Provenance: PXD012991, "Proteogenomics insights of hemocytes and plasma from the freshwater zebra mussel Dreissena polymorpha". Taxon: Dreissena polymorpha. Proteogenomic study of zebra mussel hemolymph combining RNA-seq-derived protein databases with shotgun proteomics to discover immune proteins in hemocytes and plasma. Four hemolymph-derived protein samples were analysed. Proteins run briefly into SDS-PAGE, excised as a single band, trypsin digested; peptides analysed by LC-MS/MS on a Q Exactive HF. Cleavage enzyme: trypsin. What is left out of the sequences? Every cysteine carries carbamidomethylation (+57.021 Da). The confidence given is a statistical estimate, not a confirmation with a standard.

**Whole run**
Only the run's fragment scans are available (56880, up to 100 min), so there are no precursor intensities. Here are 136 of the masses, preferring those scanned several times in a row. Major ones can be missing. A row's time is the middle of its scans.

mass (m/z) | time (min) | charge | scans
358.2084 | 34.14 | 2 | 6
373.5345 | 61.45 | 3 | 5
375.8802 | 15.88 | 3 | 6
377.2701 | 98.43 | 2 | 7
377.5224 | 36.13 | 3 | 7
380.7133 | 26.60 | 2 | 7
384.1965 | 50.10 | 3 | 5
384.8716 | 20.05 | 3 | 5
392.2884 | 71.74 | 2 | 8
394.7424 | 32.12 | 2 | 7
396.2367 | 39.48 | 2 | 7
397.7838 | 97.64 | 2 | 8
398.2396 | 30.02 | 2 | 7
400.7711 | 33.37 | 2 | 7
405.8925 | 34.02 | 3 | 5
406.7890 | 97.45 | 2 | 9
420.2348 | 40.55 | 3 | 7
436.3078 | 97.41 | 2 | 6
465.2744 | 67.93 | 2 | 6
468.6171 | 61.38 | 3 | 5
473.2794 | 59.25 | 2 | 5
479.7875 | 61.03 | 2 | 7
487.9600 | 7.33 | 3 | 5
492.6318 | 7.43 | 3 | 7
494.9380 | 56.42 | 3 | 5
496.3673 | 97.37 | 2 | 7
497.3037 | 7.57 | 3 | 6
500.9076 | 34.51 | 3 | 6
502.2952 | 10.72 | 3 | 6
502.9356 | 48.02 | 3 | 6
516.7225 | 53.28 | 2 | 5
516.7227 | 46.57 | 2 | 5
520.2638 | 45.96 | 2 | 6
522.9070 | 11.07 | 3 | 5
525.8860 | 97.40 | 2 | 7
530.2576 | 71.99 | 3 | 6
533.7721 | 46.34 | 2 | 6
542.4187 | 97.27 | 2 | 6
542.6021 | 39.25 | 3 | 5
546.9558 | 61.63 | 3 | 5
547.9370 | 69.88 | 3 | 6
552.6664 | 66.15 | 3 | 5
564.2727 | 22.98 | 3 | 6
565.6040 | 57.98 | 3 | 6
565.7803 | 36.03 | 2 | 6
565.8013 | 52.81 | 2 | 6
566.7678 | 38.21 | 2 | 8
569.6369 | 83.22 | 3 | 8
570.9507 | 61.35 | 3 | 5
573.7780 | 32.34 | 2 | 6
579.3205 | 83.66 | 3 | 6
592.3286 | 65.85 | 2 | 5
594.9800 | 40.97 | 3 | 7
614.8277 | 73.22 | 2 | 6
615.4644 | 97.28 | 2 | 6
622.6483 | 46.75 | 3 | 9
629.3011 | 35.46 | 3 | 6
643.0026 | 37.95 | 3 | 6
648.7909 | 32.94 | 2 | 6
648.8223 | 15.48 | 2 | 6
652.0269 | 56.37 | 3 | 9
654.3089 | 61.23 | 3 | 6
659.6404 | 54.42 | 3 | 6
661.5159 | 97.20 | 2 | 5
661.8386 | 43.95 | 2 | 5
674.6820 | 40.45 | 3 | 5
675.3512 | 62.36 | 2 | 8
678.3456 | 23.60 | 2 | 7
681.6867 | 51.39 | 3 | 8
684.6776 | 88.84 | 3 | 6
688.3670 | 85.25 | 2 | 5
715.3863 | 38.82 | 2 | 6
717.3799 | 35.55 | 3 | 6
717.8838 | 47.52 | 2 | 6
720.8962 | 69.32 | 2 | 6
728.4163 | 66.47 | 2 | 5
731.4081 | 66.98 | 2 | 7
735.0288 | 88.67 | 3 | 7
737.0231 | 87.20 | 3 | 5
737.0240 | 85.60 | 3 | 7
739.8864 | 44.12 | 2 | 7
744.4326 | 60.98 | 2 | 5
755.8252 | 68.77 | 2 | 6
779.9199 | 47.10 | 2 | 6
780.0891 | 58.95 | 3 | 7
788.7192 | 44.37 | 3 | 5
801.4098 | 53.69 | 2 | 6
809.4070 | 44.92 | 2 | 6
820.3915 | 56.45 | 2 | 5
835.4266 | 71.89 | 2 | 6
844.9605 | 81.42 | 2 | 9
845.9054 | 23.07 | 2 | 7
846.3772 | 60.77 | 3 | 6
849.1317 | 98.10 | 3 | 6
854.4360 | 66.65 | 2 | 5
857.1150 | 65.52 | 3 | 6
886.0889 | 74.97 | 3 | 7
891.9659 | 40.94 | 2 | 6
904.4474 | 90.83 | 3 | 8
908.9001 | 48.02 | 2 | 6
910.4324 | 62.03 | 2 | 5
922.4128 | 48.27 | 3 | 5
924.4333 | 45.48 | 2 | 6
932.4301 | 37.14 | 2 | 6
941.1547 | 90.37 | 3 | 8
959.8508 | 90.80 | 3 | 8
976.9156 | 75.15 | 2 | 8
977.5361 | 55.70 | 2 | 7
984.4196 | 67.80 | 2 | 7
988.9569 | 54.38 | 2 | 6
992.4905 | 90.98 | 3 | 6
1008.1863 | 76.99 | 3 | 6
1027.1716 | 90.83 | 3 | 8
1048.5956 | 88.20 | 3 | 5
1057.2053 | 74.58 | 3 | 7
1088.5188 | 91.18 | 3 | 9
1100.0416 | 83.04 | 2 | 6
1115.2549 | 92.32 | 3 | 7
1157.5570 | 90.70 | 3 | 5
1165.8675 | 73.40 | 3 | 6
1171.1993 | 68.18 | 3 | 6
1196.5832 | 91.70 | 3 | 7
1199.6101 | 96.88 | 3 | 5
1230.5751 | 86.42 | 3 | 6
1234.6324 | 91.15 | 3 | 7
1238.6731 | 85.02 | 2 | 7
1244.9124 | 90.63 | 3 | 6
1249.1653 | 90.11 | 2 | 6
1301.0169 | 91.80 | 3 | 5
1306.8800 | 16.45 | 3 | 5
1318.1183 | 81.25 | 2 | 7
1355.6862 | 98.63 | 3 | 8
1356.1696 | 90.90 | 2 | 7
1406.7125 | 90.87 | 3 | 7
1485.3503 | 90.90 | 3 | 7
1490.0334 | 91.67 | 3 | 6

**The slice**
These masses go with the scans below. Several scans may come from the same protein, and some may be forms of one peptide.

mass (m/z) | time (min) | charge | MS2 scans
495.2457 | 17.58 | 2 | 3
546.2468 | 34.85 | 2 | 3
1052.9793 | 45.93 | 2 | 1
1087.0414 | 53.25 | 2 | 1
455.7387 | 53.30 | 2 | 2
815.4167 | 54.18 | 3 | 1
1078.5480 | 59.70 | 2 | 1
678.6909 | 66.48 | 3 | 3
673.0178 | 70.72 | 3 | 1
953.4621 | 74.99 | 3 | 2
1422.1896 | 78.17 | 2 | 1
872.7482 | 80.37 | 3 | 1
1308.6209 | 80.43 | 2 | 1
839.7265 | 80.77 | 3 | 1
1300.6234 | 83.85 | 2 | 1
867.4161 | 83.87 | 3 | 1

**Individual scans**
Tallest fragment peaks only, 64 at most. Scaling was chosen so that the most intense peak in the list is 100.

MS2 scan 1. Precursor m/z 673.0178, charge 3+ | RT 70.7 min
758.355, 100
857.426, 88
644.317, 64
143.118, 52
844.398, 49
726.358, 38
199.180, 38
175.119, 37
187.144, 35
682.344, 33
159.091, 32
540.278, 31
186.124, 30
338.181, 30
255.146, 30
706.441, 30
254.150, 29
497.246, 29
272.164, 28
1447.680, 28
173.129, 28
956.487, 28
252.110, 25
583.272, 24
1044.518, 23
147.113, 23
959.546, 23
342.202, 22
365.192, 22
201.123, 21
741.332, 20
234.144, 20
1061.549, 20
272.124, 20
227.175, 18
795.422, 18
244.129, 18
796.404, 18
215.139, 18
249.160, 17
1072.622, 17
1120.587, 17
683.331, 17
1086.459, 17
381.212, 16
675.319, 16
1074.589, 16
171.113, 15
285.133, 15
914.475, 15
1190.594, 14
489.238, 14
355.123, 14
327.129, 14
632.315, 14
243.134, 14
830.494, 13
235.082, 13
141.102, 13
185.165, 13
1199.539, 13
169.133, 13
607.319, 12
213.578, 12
Ion assignments:
mz,ion
175.12,y1
497.25,y5
644.32,y6
758.36,y7
857.43,y8
956.49,y9
1190.59,y11
1447.68,y13
171.11,b2
272.16,b3
914.48,b9
1061.55,b10
255.15,y2-NH3
741.33,y7-NH3
254.15,b3-H2O
1044.52,b10-NH3
143.12,a2
Putative peptide: GLTIGKPCSFVVNFN[-17.0265]GAPR 0.65; or something unlisted 0.35

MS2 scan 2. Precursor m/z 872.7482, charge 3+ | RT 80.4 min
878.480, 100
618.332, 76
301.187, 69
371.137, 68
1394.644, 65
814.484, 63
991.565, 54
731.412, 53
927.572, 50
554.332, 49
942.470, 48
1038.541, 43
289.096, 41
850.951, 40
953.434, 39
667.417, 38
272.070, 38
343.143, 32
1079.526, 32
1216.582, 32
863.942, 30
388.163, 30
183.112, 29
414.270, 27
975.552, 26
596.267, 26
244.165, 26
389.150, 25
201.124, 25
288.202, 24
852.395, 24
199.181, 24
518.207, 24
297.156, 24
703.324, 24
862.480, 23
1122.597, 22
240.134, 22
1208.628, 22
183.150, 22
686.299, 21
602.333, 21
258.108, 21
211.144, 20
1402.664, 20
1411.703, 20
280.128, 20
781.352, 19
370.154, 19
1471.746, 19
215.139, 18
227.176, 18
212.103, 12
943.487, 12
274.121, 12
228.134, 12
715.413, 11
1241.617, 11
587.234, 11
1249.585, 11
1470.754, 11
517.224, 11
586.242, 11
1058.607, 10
Ion assignments:
mz,ion
244.17,y2
301.19,y3
414.27,y4
618.33,y6
731.41,y7
878.48,y8
991.57,y9
1122.60,y10
289.10,b2
388.16,b3
554.33,y6-CH4SO
667.42,y7-CH4SO
814.48,y8-CH4SO
927.57,y9-CH4SO
1058.61,y10-CH4SO
272.07,b2-NH3
370.15,b3-H2O
371.14,b3-NH3
517.22,b4-H2O
518.21,b4-NH3
703.32,b6-H2O
Putative peptide: QCVFSVDTSNAGNNMLFIGM[+15.9949]IGPK 0.90

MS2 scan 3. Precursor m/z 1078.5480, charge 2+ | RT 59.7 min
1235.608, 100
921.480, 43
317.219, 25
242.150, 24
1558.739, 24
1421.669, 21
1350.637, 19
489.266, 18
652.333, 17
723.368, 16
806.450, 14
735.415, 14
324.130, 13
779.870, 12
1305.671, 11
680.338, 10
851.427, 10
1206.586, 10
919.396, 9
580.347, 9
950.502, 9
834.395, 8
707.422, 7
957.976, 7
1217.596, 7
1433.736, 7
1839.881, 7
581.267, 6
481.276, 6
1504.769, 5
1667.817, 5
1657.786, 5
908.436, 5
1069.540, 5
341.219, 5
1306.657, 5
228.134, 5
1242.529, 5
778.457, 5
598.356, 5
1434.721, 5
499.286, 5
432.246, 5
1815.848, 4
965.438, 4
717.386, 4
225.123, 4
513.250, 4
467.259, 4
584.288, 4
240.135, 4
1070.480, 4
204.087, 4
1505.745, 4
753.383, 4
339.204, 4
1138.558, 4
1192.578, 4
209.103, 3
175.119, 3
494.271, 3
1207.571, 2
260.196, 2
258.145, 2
Ion assignments:
mz,ion
260.20,y2
317.22,y3
432.25,y4
489.27,y5
652.33,y6
723.37,y7
851.43,y8
950.50,y9
1138.56,y11
1235.61,y12
1350.64,y13
1421.67,y14
1558.74,y15
779.87,y15^2+
1657.79,y16
1815.85,y18
908.44,y18^2+
957.98,y19^2+
242.15,b2
341.22,b3
499.29,b5
598.36,b6
735.42,b7
806.45,b8
921.48,b9
1206.59,b12
1305.67,b13
1433.74,b14
1504.77,b15
1667.82,b16
1839.88,b18
834.40,y8-NH3
1217.60,y12-H2O
225.12,b2-NH3
481.28,b5-H2O
580.35,b6-H2O
707.42,a7
778.46,a8
1069.54,prec-H2O^2+
209.10,internal-HA
228.13,internal-QV
240.14,internal-VGT-H2O
258.15,internal-VGT
324.13,internal-HAD
513.25,internal-PGMVQ
584.29,internal-PGMVQA
Putative peptide: IQVGTVHADPGMVQAYGDGLK 0.99

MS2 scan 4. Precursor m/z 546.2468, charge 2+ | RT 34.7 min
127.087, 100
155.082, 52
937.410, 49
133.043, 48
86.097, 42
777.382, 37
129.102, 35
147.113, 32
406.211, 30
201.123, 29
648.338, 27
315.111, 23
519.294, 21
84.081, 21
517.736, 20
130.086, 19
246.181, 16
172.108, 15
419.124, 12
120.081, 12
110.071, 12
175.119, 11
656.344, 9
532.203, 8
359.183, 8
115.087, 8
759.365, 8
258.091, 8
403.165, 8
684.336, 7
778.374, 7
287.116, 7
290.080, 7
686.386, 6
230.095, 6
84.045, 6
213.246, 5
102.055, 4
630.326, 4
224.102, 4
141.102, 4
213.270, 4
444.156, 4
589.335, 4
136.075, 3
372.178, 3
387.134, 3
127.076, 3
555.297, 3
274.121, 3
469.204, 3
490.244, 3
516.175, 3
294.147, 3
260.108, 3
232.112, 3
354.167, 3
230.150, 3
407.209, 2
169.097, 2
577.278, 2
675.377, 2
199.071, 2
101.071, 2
Ion assignments:
mz,ion
147.11,y1
246.18,y2
406.21,y3
519.29,y4
648.34,y5
777.38,y6
937.41,y7
469.20,y7^2+
517.74,y8^2+
155.08,b2
315.11,b3
444.16,b4
129.10,y1-H2O
130.09,y1-NH3
630.33,y5-H2O
759.37,y6-H2O
127.09,a2
287.12,a3
230.10,internal-PC-CO
232.11,internal-CV-CO
258.09,internal-PC
260.11,internal-CV
274.12,internal-LC
290.08,internal-CE
354.17,internal-EEL-H2O
372.18,internal-EEL
387.13,internal-PCE
403.17,internal-ELC
419.12,internal-CEE
516.18,internal-PCEE
532.20,internal-CEEL
84.05,immonium E-H2O
84.08,immonium K-NH3
86.10,immonium L/I
102.06,immonium E
133.04,immonium C(cam)
Putative peptide: GPCEELCVK 0.99

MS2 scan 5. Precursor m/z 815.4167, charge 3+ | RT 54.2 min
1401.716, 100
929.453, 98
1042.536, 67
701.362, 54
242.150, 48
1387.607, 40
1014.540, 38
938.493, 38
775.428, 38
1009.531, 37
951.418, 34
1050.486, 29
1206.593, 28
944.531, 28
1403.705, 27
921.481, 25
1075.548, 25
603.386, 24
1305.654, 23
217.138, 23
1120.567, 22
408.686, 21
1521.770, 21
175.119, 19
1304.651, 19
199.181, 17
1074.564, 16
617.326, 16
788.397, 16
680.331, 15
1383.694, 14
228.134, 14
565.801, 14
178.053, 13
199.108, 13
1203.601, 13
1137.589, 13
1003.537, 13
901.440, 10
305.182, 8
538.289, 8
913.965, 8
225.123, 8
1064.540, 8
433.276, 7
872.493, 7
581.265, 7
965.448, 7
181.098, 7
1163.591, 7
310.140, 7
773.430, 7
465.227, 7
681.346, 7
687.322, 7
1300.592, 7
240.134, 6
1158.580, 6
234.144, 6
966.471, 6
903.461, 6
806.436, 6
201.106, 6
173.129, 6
Ion assignments:
mz,ion
305.18,y3
433.28,y4
603.39,y6
775.43,y8
938.49,y9
1009.53,y10
1137.59,y11
1521.77,y15
242.15,b2
921.48,b9
1075.55,b11
538.29,b11^2+
1206.59,b12
1305.65,b13
1120.57,y11-NH3
225.12,b2-NH3
903.46,b9-H2O
Putative peptide: IQVGTVHADPGMVQAYGDGLKTGK via the M+2 peak 0.99

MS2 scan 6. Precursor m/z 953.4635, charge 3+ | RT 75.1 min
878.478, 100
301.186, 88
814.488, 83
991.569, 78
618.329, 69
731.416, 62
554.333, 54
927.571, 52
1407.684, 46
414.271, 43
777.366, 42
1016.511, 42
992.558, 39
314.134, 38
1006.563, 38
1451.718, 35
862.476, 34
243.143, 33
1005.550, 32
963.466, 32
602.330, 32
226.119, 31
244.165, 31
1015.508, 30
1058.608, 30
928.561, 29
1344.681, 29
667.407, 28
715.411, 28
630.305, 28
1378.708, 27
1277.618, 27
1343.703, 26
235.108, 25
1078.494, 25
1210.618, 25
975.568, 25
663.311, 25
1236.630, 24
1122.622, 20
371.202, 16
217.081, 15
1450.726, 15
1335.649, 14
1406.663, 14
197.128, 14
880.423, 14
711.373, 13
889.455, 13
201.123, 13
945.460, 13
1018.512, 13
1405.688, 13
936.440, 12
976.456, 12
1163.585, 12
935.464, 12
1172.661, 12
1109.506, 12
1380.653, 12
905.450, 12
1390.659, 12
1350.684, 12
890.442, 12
Relative to scan 2, this peptide measures about 242.15 Da heavier. Recurring here: scan 2's y2, y3, y4, y6, y7, y8, y9 and y10. Moved by the same mass: scan 2's b3 to 630.31 (b5 here).
Ion assignments:
mz,ion
244.17,y2
301.19,y3
414.27,y4
618.33,y6
731.42,y7
878.48,y8
991.57,y9
1122.62,y10
1236.63,y11
1350.68,y12
1407.68,y13
243.14,b2
371.20,b3
630.31,b5
777.37,b6
963.47,b8
1078.49,b9
1058.61,y10-CH4SO
1343.70,y13-CH4SO
1390.66,y13-NH3
226.12,b2-NH3
945.46,b8-H2O
217.08,internal-DT
235.11,internal-FS
Putative peptide: NKQCVFSVDTSNAGNNMLFIGM[+15.9949]IGPK 0.95

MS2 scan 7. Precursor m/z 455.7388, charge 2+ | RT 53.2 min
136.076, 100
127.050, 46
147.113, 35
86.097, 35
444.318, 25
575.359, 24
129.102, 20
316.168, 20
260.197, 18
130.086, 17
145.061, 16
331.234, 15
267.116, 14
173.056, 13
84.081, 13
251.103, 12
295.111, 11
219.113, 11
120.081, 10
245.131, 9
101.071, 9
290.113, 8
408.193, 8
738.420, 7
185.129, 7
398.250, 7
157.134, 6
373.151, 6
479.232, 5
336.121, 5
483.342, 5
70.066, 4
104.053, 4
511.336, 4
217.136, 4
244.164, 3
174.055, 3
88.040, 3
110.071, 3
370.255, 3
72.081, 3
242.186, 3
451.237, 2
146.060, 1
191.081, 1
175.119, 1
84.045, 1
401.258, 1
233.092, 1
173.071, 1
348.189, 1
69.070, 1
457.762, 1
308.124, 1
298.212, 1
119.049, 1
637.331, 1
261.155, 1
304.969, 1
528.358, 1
Ion assignments:
mz,ion
147.11,y1
260.20,y2
331.23,y3
444.32,y4
575.36,y5
738.42,y6
173.06,b2
336.12,b3
129.10,y1-H2O
130.09,y1-NH3
242.19,y2-H2O
145.06,a2
308.12,a3
157.13,internal-LA-CO
185.13,internal-LA
217.14,internal-ML-CO
245.13,internal-ML
267.12,internal-YM-CO
295.11,internal-YM
298.21,internal-LAI
316.17,internal-MLA
408.19,internal-YML
479.23,internal-YMLA
84.08,immonium K-NH3
86.10,immonium L/I
88.04,immonium D
104.05,immonium M
136.08,immonium Y
Putative peptide: GDYMLAIK 0.99

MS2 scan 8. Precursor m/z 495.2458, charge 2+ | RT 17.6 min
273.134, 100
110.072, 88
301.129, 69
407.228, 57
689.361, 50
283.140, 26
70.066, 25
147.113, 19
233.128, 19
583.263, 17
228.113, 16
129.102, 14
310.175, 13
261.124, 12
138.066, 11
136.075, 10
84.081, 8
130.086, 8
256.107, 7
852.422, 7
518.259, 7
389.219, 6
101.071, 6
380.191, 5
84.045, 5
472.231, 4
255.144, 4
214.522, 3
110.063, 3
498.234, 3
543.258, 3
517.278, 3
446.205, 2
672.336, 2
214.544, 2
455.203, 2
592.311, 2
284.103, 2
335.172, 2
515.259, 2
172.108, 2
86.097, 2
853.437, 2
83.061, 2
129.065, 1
Ion assignments:
mz,ion
147.11,y1
310.18,y2
407.23,y3
592.31,y5
689.36,y6
852.42,y7
301.13,b2
455.20,b4
583.26,b5
129.10,y1-H2O
130.09,y1-NH3
389.22,y3-H2O
517.28,y4-H2O
518.26,y4-NH3
672.34,y6-NH3
273.13,a2
233.13,internal-YP-CO
261.12,internal-YP
283.14,internal-PGQ
380.19,internal-PGQP
446.21,internal-YPGQ
543.26,internal-PGQPY
70.07,immonium P
84.05,immonium Q-NH3
84.08,immonium K-NH3
101.07,immonium Q
110.07,immonium H
136.08,immonium Y
Putative peptide: HYPGQPYK 0.99

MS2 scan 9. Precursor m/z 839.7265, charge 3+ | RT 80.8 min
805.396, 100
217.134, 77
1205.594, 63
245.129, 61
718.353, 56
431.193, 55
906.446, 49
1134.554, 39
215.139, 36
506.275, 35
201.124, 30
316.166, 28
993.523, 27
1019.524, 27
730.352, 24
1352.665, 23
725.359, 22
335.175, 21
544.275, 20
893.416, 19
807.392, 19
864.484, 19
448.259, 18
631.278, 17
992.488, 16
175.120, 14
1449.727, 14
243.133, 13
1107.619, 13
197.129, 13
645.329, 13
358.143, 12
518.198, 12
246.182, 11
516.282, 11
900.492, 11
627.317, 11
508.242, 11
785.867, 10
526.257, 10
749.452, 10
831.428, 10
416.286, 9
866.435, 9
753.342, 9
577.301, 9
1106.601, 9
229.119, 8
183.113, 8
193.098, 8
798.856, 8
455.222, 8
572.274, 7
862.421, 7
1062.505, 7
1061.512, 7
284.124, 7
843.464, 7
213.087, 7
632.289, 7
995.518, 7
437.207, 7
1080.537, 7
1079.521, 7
Ion assignments:
mz,ion
175.12,y1
506.28,y4
718.35,y6
831.43,y7
518.20,b5
631.28,b6
730.35,b7
893.42,b8
992.49,b9
1079.52,b10
245.13,y4-NH3^2+
1061.51,b10-H2O
1062.51,b10-NH3
Putative peptide: EN[-17.0265]GPHLVYVSFDGCQIPDSPFR 0.35; or something unlisted 0.65

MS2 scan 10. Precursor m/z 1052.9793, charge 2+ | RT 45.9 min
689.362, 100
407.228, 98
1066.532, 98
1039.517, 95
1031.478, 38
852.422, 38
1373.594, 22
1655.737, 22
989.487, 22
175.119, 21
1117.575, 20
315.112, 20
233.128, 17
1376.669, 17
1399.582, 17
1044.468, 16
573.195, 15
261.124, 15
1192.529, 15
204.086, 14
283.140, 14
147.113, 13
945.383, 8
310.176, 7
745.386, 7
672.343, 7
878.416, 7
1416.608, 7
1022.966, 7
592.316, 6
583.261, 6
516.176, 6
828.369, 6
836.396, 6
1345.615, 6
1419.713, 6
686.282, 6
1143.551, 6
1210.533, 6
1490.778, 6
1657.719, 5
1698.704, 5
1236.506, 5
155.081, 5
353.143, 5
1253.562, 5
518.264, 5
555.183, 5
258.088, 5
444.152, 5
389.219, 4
Against scan 4, this peptide measures about 1013.46 Da heavier. The peaks in common include scan 4's b2, b3, b4 and y1.
Ion assignments:
mz,ion
147.11,y1
310.18,y2
407.23,y3
592.32,y5
689.36,y6
852.42,y7
989.49,y8
155.08,b2
315.11,b3
444.15,b4
573.20,b5
686.28,b6
945.38,b8
1416.61,b11
389.22,y3-H2O
518.26,y4-NH3
672.34,y6-NH3
1143.55,y9-NH3
555.18,b5-H2O
1236.51,b10-NH3
1399.58,b11-NH3
1044.47,prec-NH3^2+
233.13,internal-YP-CO
258.09,internal-PC
261.12,internal-YP
283.14,internal-PGQ
516.18,internal-PCEE
Putative peptide: GPCEELCVK[+43.0058]HYPGQPYK 0.80; or something unlisted 0.20

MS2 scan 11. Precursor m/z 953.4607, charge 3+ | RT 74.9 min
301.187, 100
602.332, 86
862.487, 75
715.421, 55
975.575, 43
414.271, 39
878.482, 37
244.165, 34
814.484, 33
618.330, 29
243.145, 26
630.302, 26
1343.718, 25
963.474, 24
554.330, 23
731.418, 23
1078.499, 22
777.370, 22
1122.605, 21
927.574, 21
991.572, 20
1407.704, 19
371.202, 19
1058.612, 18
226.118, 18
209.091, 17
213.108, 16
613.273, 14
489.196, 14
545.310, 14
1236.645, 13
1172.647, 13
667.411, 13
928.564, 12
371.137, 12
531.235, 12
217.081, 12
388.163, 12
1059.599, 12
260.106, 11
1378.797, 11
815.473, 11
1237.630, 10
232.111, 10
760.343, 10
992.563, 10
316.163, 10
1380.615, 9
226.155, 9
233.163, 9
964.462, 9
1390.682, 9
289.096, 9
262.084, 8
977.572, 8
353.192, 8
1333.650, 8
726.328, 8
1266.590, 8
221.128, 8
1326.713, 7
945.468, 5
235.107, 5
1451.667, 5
Same precursor as scan 6 and at about the same time. A modification may sit on another residue here, which would move the fragments between the two sites. The peaks in common include that scan's b8, b9, y2, y3, y4, y10, y11 and y13.
Ion assignments:
mz,ion
244.17,y2
301.19,y3
414.27,y4
545.31,y5
602.33,y6
715.42,y7
862.49,y8
975.58,y9
1122.61,y10
1236.65,y11
1407.70,y13
243.15,b2
371.20,b3
531.24,b4
630.30,b5
777.37,b6
963.47,b8
1078.50,b9
1266.59,b11
1380.62,b12
1451.67,b13
726.33,b13^2+
226.16,y2-H2O
1058.61,y10-CH4SO
1172.65,y11-CH4SO
1333.65,y12-NH3
1343.72,y13-CH4SO
1390.68,y13-NH3
226.12,b2-NH3
353.19,b3-H2O
613.27,b5-NH3
760.34,b6-NH3
945.47,b8-H2O
217.08,internal-DT
232.11,internal-CV-CO
235.11,internal-FS
260.11,internal-CV
262.08,internal-NM[+15.9949]
289.10,internal-QC
388.16,internal-QCV
Putative peptide: NKQCVFSVDTSNAGNNM[+15.9949]LFIGMIGPK 0.98

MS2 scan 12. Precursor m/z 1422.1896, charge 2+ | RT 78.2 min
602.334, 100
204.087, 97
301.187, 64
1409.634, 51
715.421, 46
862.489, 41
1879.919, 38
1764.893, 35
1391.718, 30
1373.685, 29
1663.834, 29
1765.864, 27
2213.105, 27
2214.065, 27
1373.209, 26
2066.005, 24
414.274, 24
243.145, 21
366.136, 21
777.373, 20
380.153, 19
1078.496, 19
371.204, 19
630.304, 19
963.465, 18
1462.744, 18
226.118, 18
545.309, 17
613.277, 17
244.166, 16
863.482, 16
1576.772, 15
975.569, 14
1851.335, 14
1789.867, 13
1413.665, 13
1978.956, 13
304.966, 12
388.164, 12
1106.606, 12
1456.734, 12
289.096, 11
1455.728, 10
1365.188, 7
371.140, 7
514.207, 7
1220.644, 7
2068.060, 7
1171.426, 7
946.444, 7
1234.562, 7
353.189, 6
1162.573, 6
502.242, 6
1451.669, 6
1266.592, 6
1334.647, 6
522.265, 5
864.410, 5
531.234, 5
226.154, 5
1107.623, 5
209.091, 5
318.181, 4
Ion assignments:
mz,ion
244.17,y2
301.19,y3
414.27,y4
545.31,y5
602.33,y6
715.42,y7
862.49,y8
975.57,y9
1106.61,y10
1220.64,y11
1391.72,y13
1462.74,y14
1576.77,y15
1663.83,y16
1764.89,y17
1879.92,y18
1978.96,y19
2066.01,y20
2213.11,y21
243.15,b2
371.20,b3
531.23,b4
630.30,b5
777.37,b6
864.41,b7
963.47,b8
1078.50,b9
1266.59,b11
1451.67,b13
226.15,y2-H2O
226.12,b2-NH3
353.19,b3-H2O
514.21,b4-NH3
613.28,b5-NH3
946.44,b8-NH3
289.10,internal-QC
318.18,internal-FIG
388.16,internal-QCV
Putative peptide: NKQCVFSVDTSNAGNNMLFIGMIGPK via the M+1 peak 0.99

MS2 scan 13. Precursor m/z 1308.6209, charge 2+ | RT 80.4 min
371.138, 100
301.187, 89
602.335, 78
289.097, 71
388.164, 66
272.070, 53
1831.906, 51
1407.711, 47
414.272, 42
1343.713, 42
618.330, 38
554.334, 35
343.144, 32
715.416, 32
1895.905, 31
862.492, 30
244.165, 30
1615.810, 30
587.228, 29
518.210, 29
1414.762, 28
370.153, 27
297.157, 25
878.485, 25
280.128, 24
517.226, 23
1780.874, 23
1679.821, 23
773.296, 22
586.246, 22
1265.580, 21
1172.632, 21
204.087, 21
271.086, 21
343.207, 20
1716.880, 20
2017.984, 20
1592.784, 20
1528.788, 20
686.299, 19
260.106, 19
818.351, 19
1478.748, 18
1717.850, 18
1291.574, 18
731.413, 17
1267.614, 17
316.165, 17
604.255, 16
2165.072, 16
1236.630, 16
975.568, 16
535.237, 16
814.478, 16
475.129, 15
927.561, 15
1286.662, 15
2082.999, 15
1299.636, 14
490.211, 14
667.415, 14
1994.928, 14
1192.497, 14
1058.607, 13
The same neutral mass as scan 2, in a different charge state and at about the same time. A modification may sit on another residue here, which would move the fragments between the two sites. Shared peaks include scan 2's b2, b3, y2, y3 and y4.
Ion assignments:
mz,ion
244.17,y2
301.19,y3
414.27,y4
602.34,y6
715.42,y7
862.49,y8
975.57,y9
1407.71,y13
1478.75,y14
1592.78,y15
1679.82,y16
1780.87,y17
1895.91,y18
289.10,b2
388.16,b3
535.24,b4
1058.61,y10-CH4SO
1343.71,y13-CH4SO
1528.79,y15-CH4SO
1716.88,y17-CH4SO
1831.91,y18-CH4SO
2165.07,y21-CH4SO
271.09,b2-H2O
272.07,b2-NH3
370.15,b3-H2O
371.14,b3-NH3
517.23,b4-H2O
518.21,b4-NH3
604.26,b5-H2O
818.35,b7-H2O
1192.50,b11-NH3
260.11,internal-CV
Putative peptide: QCVFSVDTSNAGNNM[+15.9949]LFIGMIGPK 0.98

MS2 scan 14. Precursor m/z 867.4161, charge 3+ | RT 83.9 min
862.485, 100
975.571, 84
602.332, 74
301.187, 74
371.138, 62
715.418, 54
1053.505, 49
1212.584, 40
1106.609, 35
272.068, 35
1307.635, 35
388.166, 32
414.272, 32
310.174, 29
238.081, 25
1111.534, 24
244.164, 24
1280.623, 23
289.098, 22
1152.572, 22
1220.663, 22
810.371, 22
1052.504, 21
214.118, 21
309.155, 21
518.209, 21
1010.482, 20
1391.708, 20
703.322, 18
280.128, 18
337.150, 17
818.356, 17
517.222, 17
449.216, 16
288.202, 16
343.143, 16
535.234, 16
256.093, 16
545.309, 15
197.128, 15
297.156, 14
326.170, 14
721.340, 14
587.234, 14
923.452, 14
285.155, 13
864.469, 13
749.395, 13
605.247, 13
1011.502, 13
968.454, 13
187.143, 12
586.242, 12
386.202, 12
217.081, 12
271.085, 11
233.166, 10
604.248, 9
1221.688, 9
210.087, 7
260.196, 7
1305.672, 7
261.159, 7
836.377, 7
Relative to scan 2, this peptide measures about 16.00 Da lighter. Recurring here: scan 2's b2, b3, y2, y3 and y4. Shifted by that mass: that scan's y6 to 602.33, y7 to 715.42, y8 to 862.49, y9 to 975.57, y10 to 1106.61.
Ion assignments:
mz,ion
244.16,y2
301.19,y3
414.27,y4
545.31,y5
602.33,y6
715.42,y7
862.49,y8
975.57,y9
1106.61,y10
1220.66,y11
1391.71,y13
289.10,b2
388.17,b3
535.23,b4
721.34,b6
271.09,b2-H2O
272.07,b2-NH3
371.14,b3-NH3
517.22,b4-H2O
518.21,b4-NH3
604.25,b5-H2O
605.25,b5-NH3
703.32,b6-H2O
818.36,b7-H2O
217.08,internal-DT
233.17,internal-LF-CO
261.16,internal-LF
Putative peptide: QCVFSVDTSNAGNNMLFIGMIGPK 0.99

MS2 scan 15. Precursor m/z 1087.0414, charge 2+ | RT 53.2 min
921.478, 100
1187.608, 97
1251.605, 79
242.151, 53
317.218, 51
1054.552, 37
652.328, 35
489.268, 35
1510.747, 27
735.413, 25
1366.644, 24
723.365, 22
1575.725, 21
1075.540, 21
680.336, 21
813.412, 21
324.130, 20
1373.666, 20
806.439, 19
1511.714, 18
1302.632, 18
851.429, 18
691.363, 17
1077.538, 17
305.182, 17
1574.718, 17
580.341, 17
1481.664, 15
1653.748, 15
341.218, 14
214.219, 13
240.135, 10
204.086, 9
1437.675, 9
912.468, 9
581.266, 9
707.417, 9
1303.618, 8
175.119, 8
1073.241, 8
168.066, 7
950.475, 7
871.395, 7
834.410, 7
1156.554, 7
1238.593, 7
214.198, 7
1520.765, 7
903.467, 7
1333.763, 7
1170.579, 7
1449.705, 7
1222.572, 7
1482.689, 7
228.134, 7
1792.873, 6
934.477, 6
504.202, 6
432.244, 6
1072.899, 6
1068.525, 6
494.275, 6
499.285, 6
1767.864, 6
Ion assignments:
mz,ion
317.22,y3
432.24,y4
489.27,y5
652.33,y6
723.37,y7
851.43,y8
1251.61,y12
1366.64,y13
1437.68,y14
1574.72,y15
242.15,b2
341.22,b3
499.29,b5
735.41,b7
806.44,b8
921.48,b9
1075.54,b11
1222.57,b12
1449.71,b14
1520.77,b15
834.41,y8-NH3
1187.61,y12-CH4SO
1302.63,y13-CH4SO
1373.67,y14-CH4SO
1767.86,y18-CH4SO
580.34,b6-H2O
903.47,b9-H2O
707.42,a7
1077.54,prec-H2O^2+
228.13,internal-QV
324.13,internal-HAD
1575.73,y15 isotope
Putative peptide: IQVGTVHADPGM[+15.9949]VQAYGDGLK via the M+1 peak 0.90; or IQVGTVHADP[+15.9949]GMVQAYGDGLK via the M+1 peak 0.05

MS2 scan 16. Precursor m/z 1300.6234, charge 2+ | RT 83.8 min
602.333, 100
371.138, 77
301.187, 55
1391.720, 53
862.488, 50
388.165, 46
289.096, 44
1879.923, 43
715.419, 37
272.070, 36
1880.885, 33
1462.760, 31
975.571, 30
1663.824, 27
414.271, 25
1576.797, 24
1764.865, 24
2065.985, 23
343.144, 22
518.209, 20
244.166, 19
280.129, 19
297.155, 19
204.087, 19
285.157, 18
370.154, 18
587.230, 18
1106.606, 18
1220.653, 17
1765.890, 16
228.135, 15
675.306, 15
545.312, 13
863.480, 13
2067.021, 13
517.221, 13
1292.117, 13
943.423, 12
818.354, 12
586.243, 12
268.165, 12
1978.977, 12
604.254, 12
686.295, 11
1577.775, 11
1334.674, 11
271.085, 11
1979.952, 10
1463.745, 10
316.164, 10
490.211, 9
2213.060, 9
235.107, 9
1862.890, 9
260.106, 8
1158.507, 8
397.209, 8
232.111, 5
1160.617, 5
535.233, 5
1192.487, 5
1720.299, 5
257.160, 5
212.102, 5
The same neutral mass as scan 14, at another charge and at about the same time. Recurring here: that scan's y5, y6, y7, y8, y9, y10, y11 and y13.
Ion assignments:
mz,ion
244.17,y2
301.19,y3
414.27,y4
545.31,y5
602.33,y6
715.42,y7
862.49,y8
975.57,y9
1106.61,y10
1220.65,y11
1391.72,y13
1462.76,y14
1576.80,y15
1663.82,y16
1764.87,y17
1879.92,y18
1978.98,y19
2065.99,y20
2213.06,y21
289.10,b2
388.17,b3
535.23,b4
1862.89,y18-NH3
271.09,b2-H2O
272.07,b2-NH3
370.15,b3-H2O
371.14,b3-NH3
517.22,b4-H2O
518.21,b4-NH3
604.25,b5-H2O
818.35,b7-H2O
1192.49,b11-NH3
1292.12,prec-NH3^2+
232.11,internal-CV-CO
235.11,internal-FS
260.11,internal-CV
268.17,internal-IGP
Putative peptide: QCVFSVDTSNAGNNMLFIGMIGPK 0.99

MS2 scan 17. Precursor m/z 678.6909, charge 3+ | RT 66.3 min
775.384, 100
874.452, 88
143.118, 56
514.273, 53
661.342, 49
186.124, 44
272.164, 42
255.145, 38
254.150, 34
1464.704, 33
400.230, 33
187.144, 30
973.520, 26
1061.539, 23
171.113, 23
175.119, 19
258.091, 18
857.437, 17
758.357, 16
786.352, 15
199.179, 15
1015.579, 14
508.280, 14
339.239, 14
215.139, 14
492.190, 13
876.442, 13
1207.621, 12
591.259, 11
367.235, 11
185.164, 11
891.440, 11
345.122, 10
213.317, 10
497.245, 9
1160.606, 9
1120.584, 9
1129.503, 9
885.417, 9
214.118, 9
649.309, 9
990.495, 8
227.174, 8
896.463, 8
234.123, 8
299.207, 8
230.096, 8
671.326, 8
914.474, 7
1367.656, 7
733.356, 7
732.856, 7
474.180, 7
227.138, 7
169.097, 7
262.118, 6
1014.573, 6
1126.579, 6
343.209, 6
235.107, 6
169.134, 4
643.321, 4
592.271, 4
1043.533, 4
Ion assignments:
mz,ion
175.12,y1
343.21,y3
400.23,y4
514.27,y5
661.34,y6
775.38,y7
874.45,y8
973.52,y9
1120.58,y10
1207.62,y11
1367.66,y12
1464.70,y13
732.86,y13^2+
171.11,b2
914.47,b9
1061.54,b10
1160.61,b11
255.15,y2-NH3
497.25,y5-NH3
758.36,y7-NH3
254.15,b3-H2O
367.24,b4-H2O
896.46,b9-H2O
1043.53,b10-H2O
143.12,a2
169.10,internal-AP
186.12,internal-GK
187.14,internal-LT-CO
214.12,internal-VN
215.14,internal-LT
230.10,internal-PC-CO
234.12,internal-NF-CO
235.11,internal-SF
258.09,internal-PC
262.12,internal-NF
299.21,internal-IGK
345.12,internal-PCS
492.19,internal-PCSF
591.26,internal-PCSFV
733.36,y13^2+ isotope
Putative peptide: GLTIGKPCSFVVNFNGAPR 0.99

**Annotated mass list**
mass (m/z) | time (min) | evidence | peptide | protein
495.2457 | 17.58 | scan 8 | HYPGQPYK | Uncharacterized protein (A0A9D4JN80)
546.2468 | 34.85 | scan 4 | GPCEELCVK | Uncharacterized protein (A0A9D4JN80)
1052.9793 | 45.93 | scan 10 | GPCEELCVK[+43.0058]HYPGQPYK (uncertain) | Uncharacterized protein (A0A9D4JN80), if the peptide is right
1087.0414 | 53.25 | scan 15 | IQVGTVHADPGM[+15.9949]VQAYGDGLK via the M+1 peak (site uncertain) | Uncharacterized protein (A0A9D4JN80)
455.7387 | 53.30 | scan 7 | GDYMLAIK | Uncharacterized protein (A0A9D4JN80)
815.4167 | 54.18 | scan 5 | IQVGTVHADPGMVQAYGDGLKTGK via the M+2 peak | Uncharacterized protein (A0A9D4JN80)
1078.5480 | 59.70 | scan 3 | IQVGTVHADPGMVQAYGDGLK | Uncharacterized protein (A0A9D4JN80)
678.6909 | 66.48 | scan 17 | GLTIGKPCSFVVNFNGAPR | Uncharacterized protein (A0A9D4JN80)
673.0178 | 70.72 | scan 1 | GLTIGKPCSFVVNFN[-17.0265]GAPR (uncertain) | Uncharacterized protein (A0A9D4JN80), if the peptide is right
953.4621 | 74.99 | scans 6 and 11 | NKQCVFSVDTSNAGNNM[+15.9949]LFIGMIGPK | Uncharacterized protein (A0A9D4JN80)
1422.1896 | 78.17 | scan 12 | NKQCVFSVDTSNAGNNMLFIGMIGPK via the M+1 peak | Uncharacterized protein (A0A9D4JN80)
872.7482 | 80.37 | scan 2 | QCVFSVDTSNAGNNMLFIGM[+15.9949]IGPK | Uncharacterized protein (A0A9D4JN80)
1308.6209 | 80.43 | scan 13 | QCVFSVDTSNAGNNM[+15.9949]LFIGMIGPK | Uncharacterized protein (A0A9D4JN80)
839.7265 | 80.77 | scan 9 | EN[-17.0265]GPHLVYVSFDGCQIPDSPFR (only a guess) | Uncharacterized protein (A0A9D4JN80), if the peptide is right
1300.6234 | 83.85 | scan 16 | QCVFSVDTSNAGNNMLFIGMIGPK | Uncharacterized protein (A0A9D4JN80)
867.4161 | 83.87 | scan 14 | QCVFSVDTSNAGNNMLFIGMIGPK | Uncharacterized protein (A0A9D4JN80)

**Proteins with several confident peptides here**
- Scans 2, 3, 4, 5, 6, 7, 8, 11, 12, 13, 14, 15, 16 and 17: 8 peptides of Uncharacterized protein (DPMN_118122, A0A9D4JN80). These scans cover residues 3539-3557, 3614-3637, 3764-3806 and 3815-3822 of its 3838 residues. Scans 1, 9 and 10 may belong here too.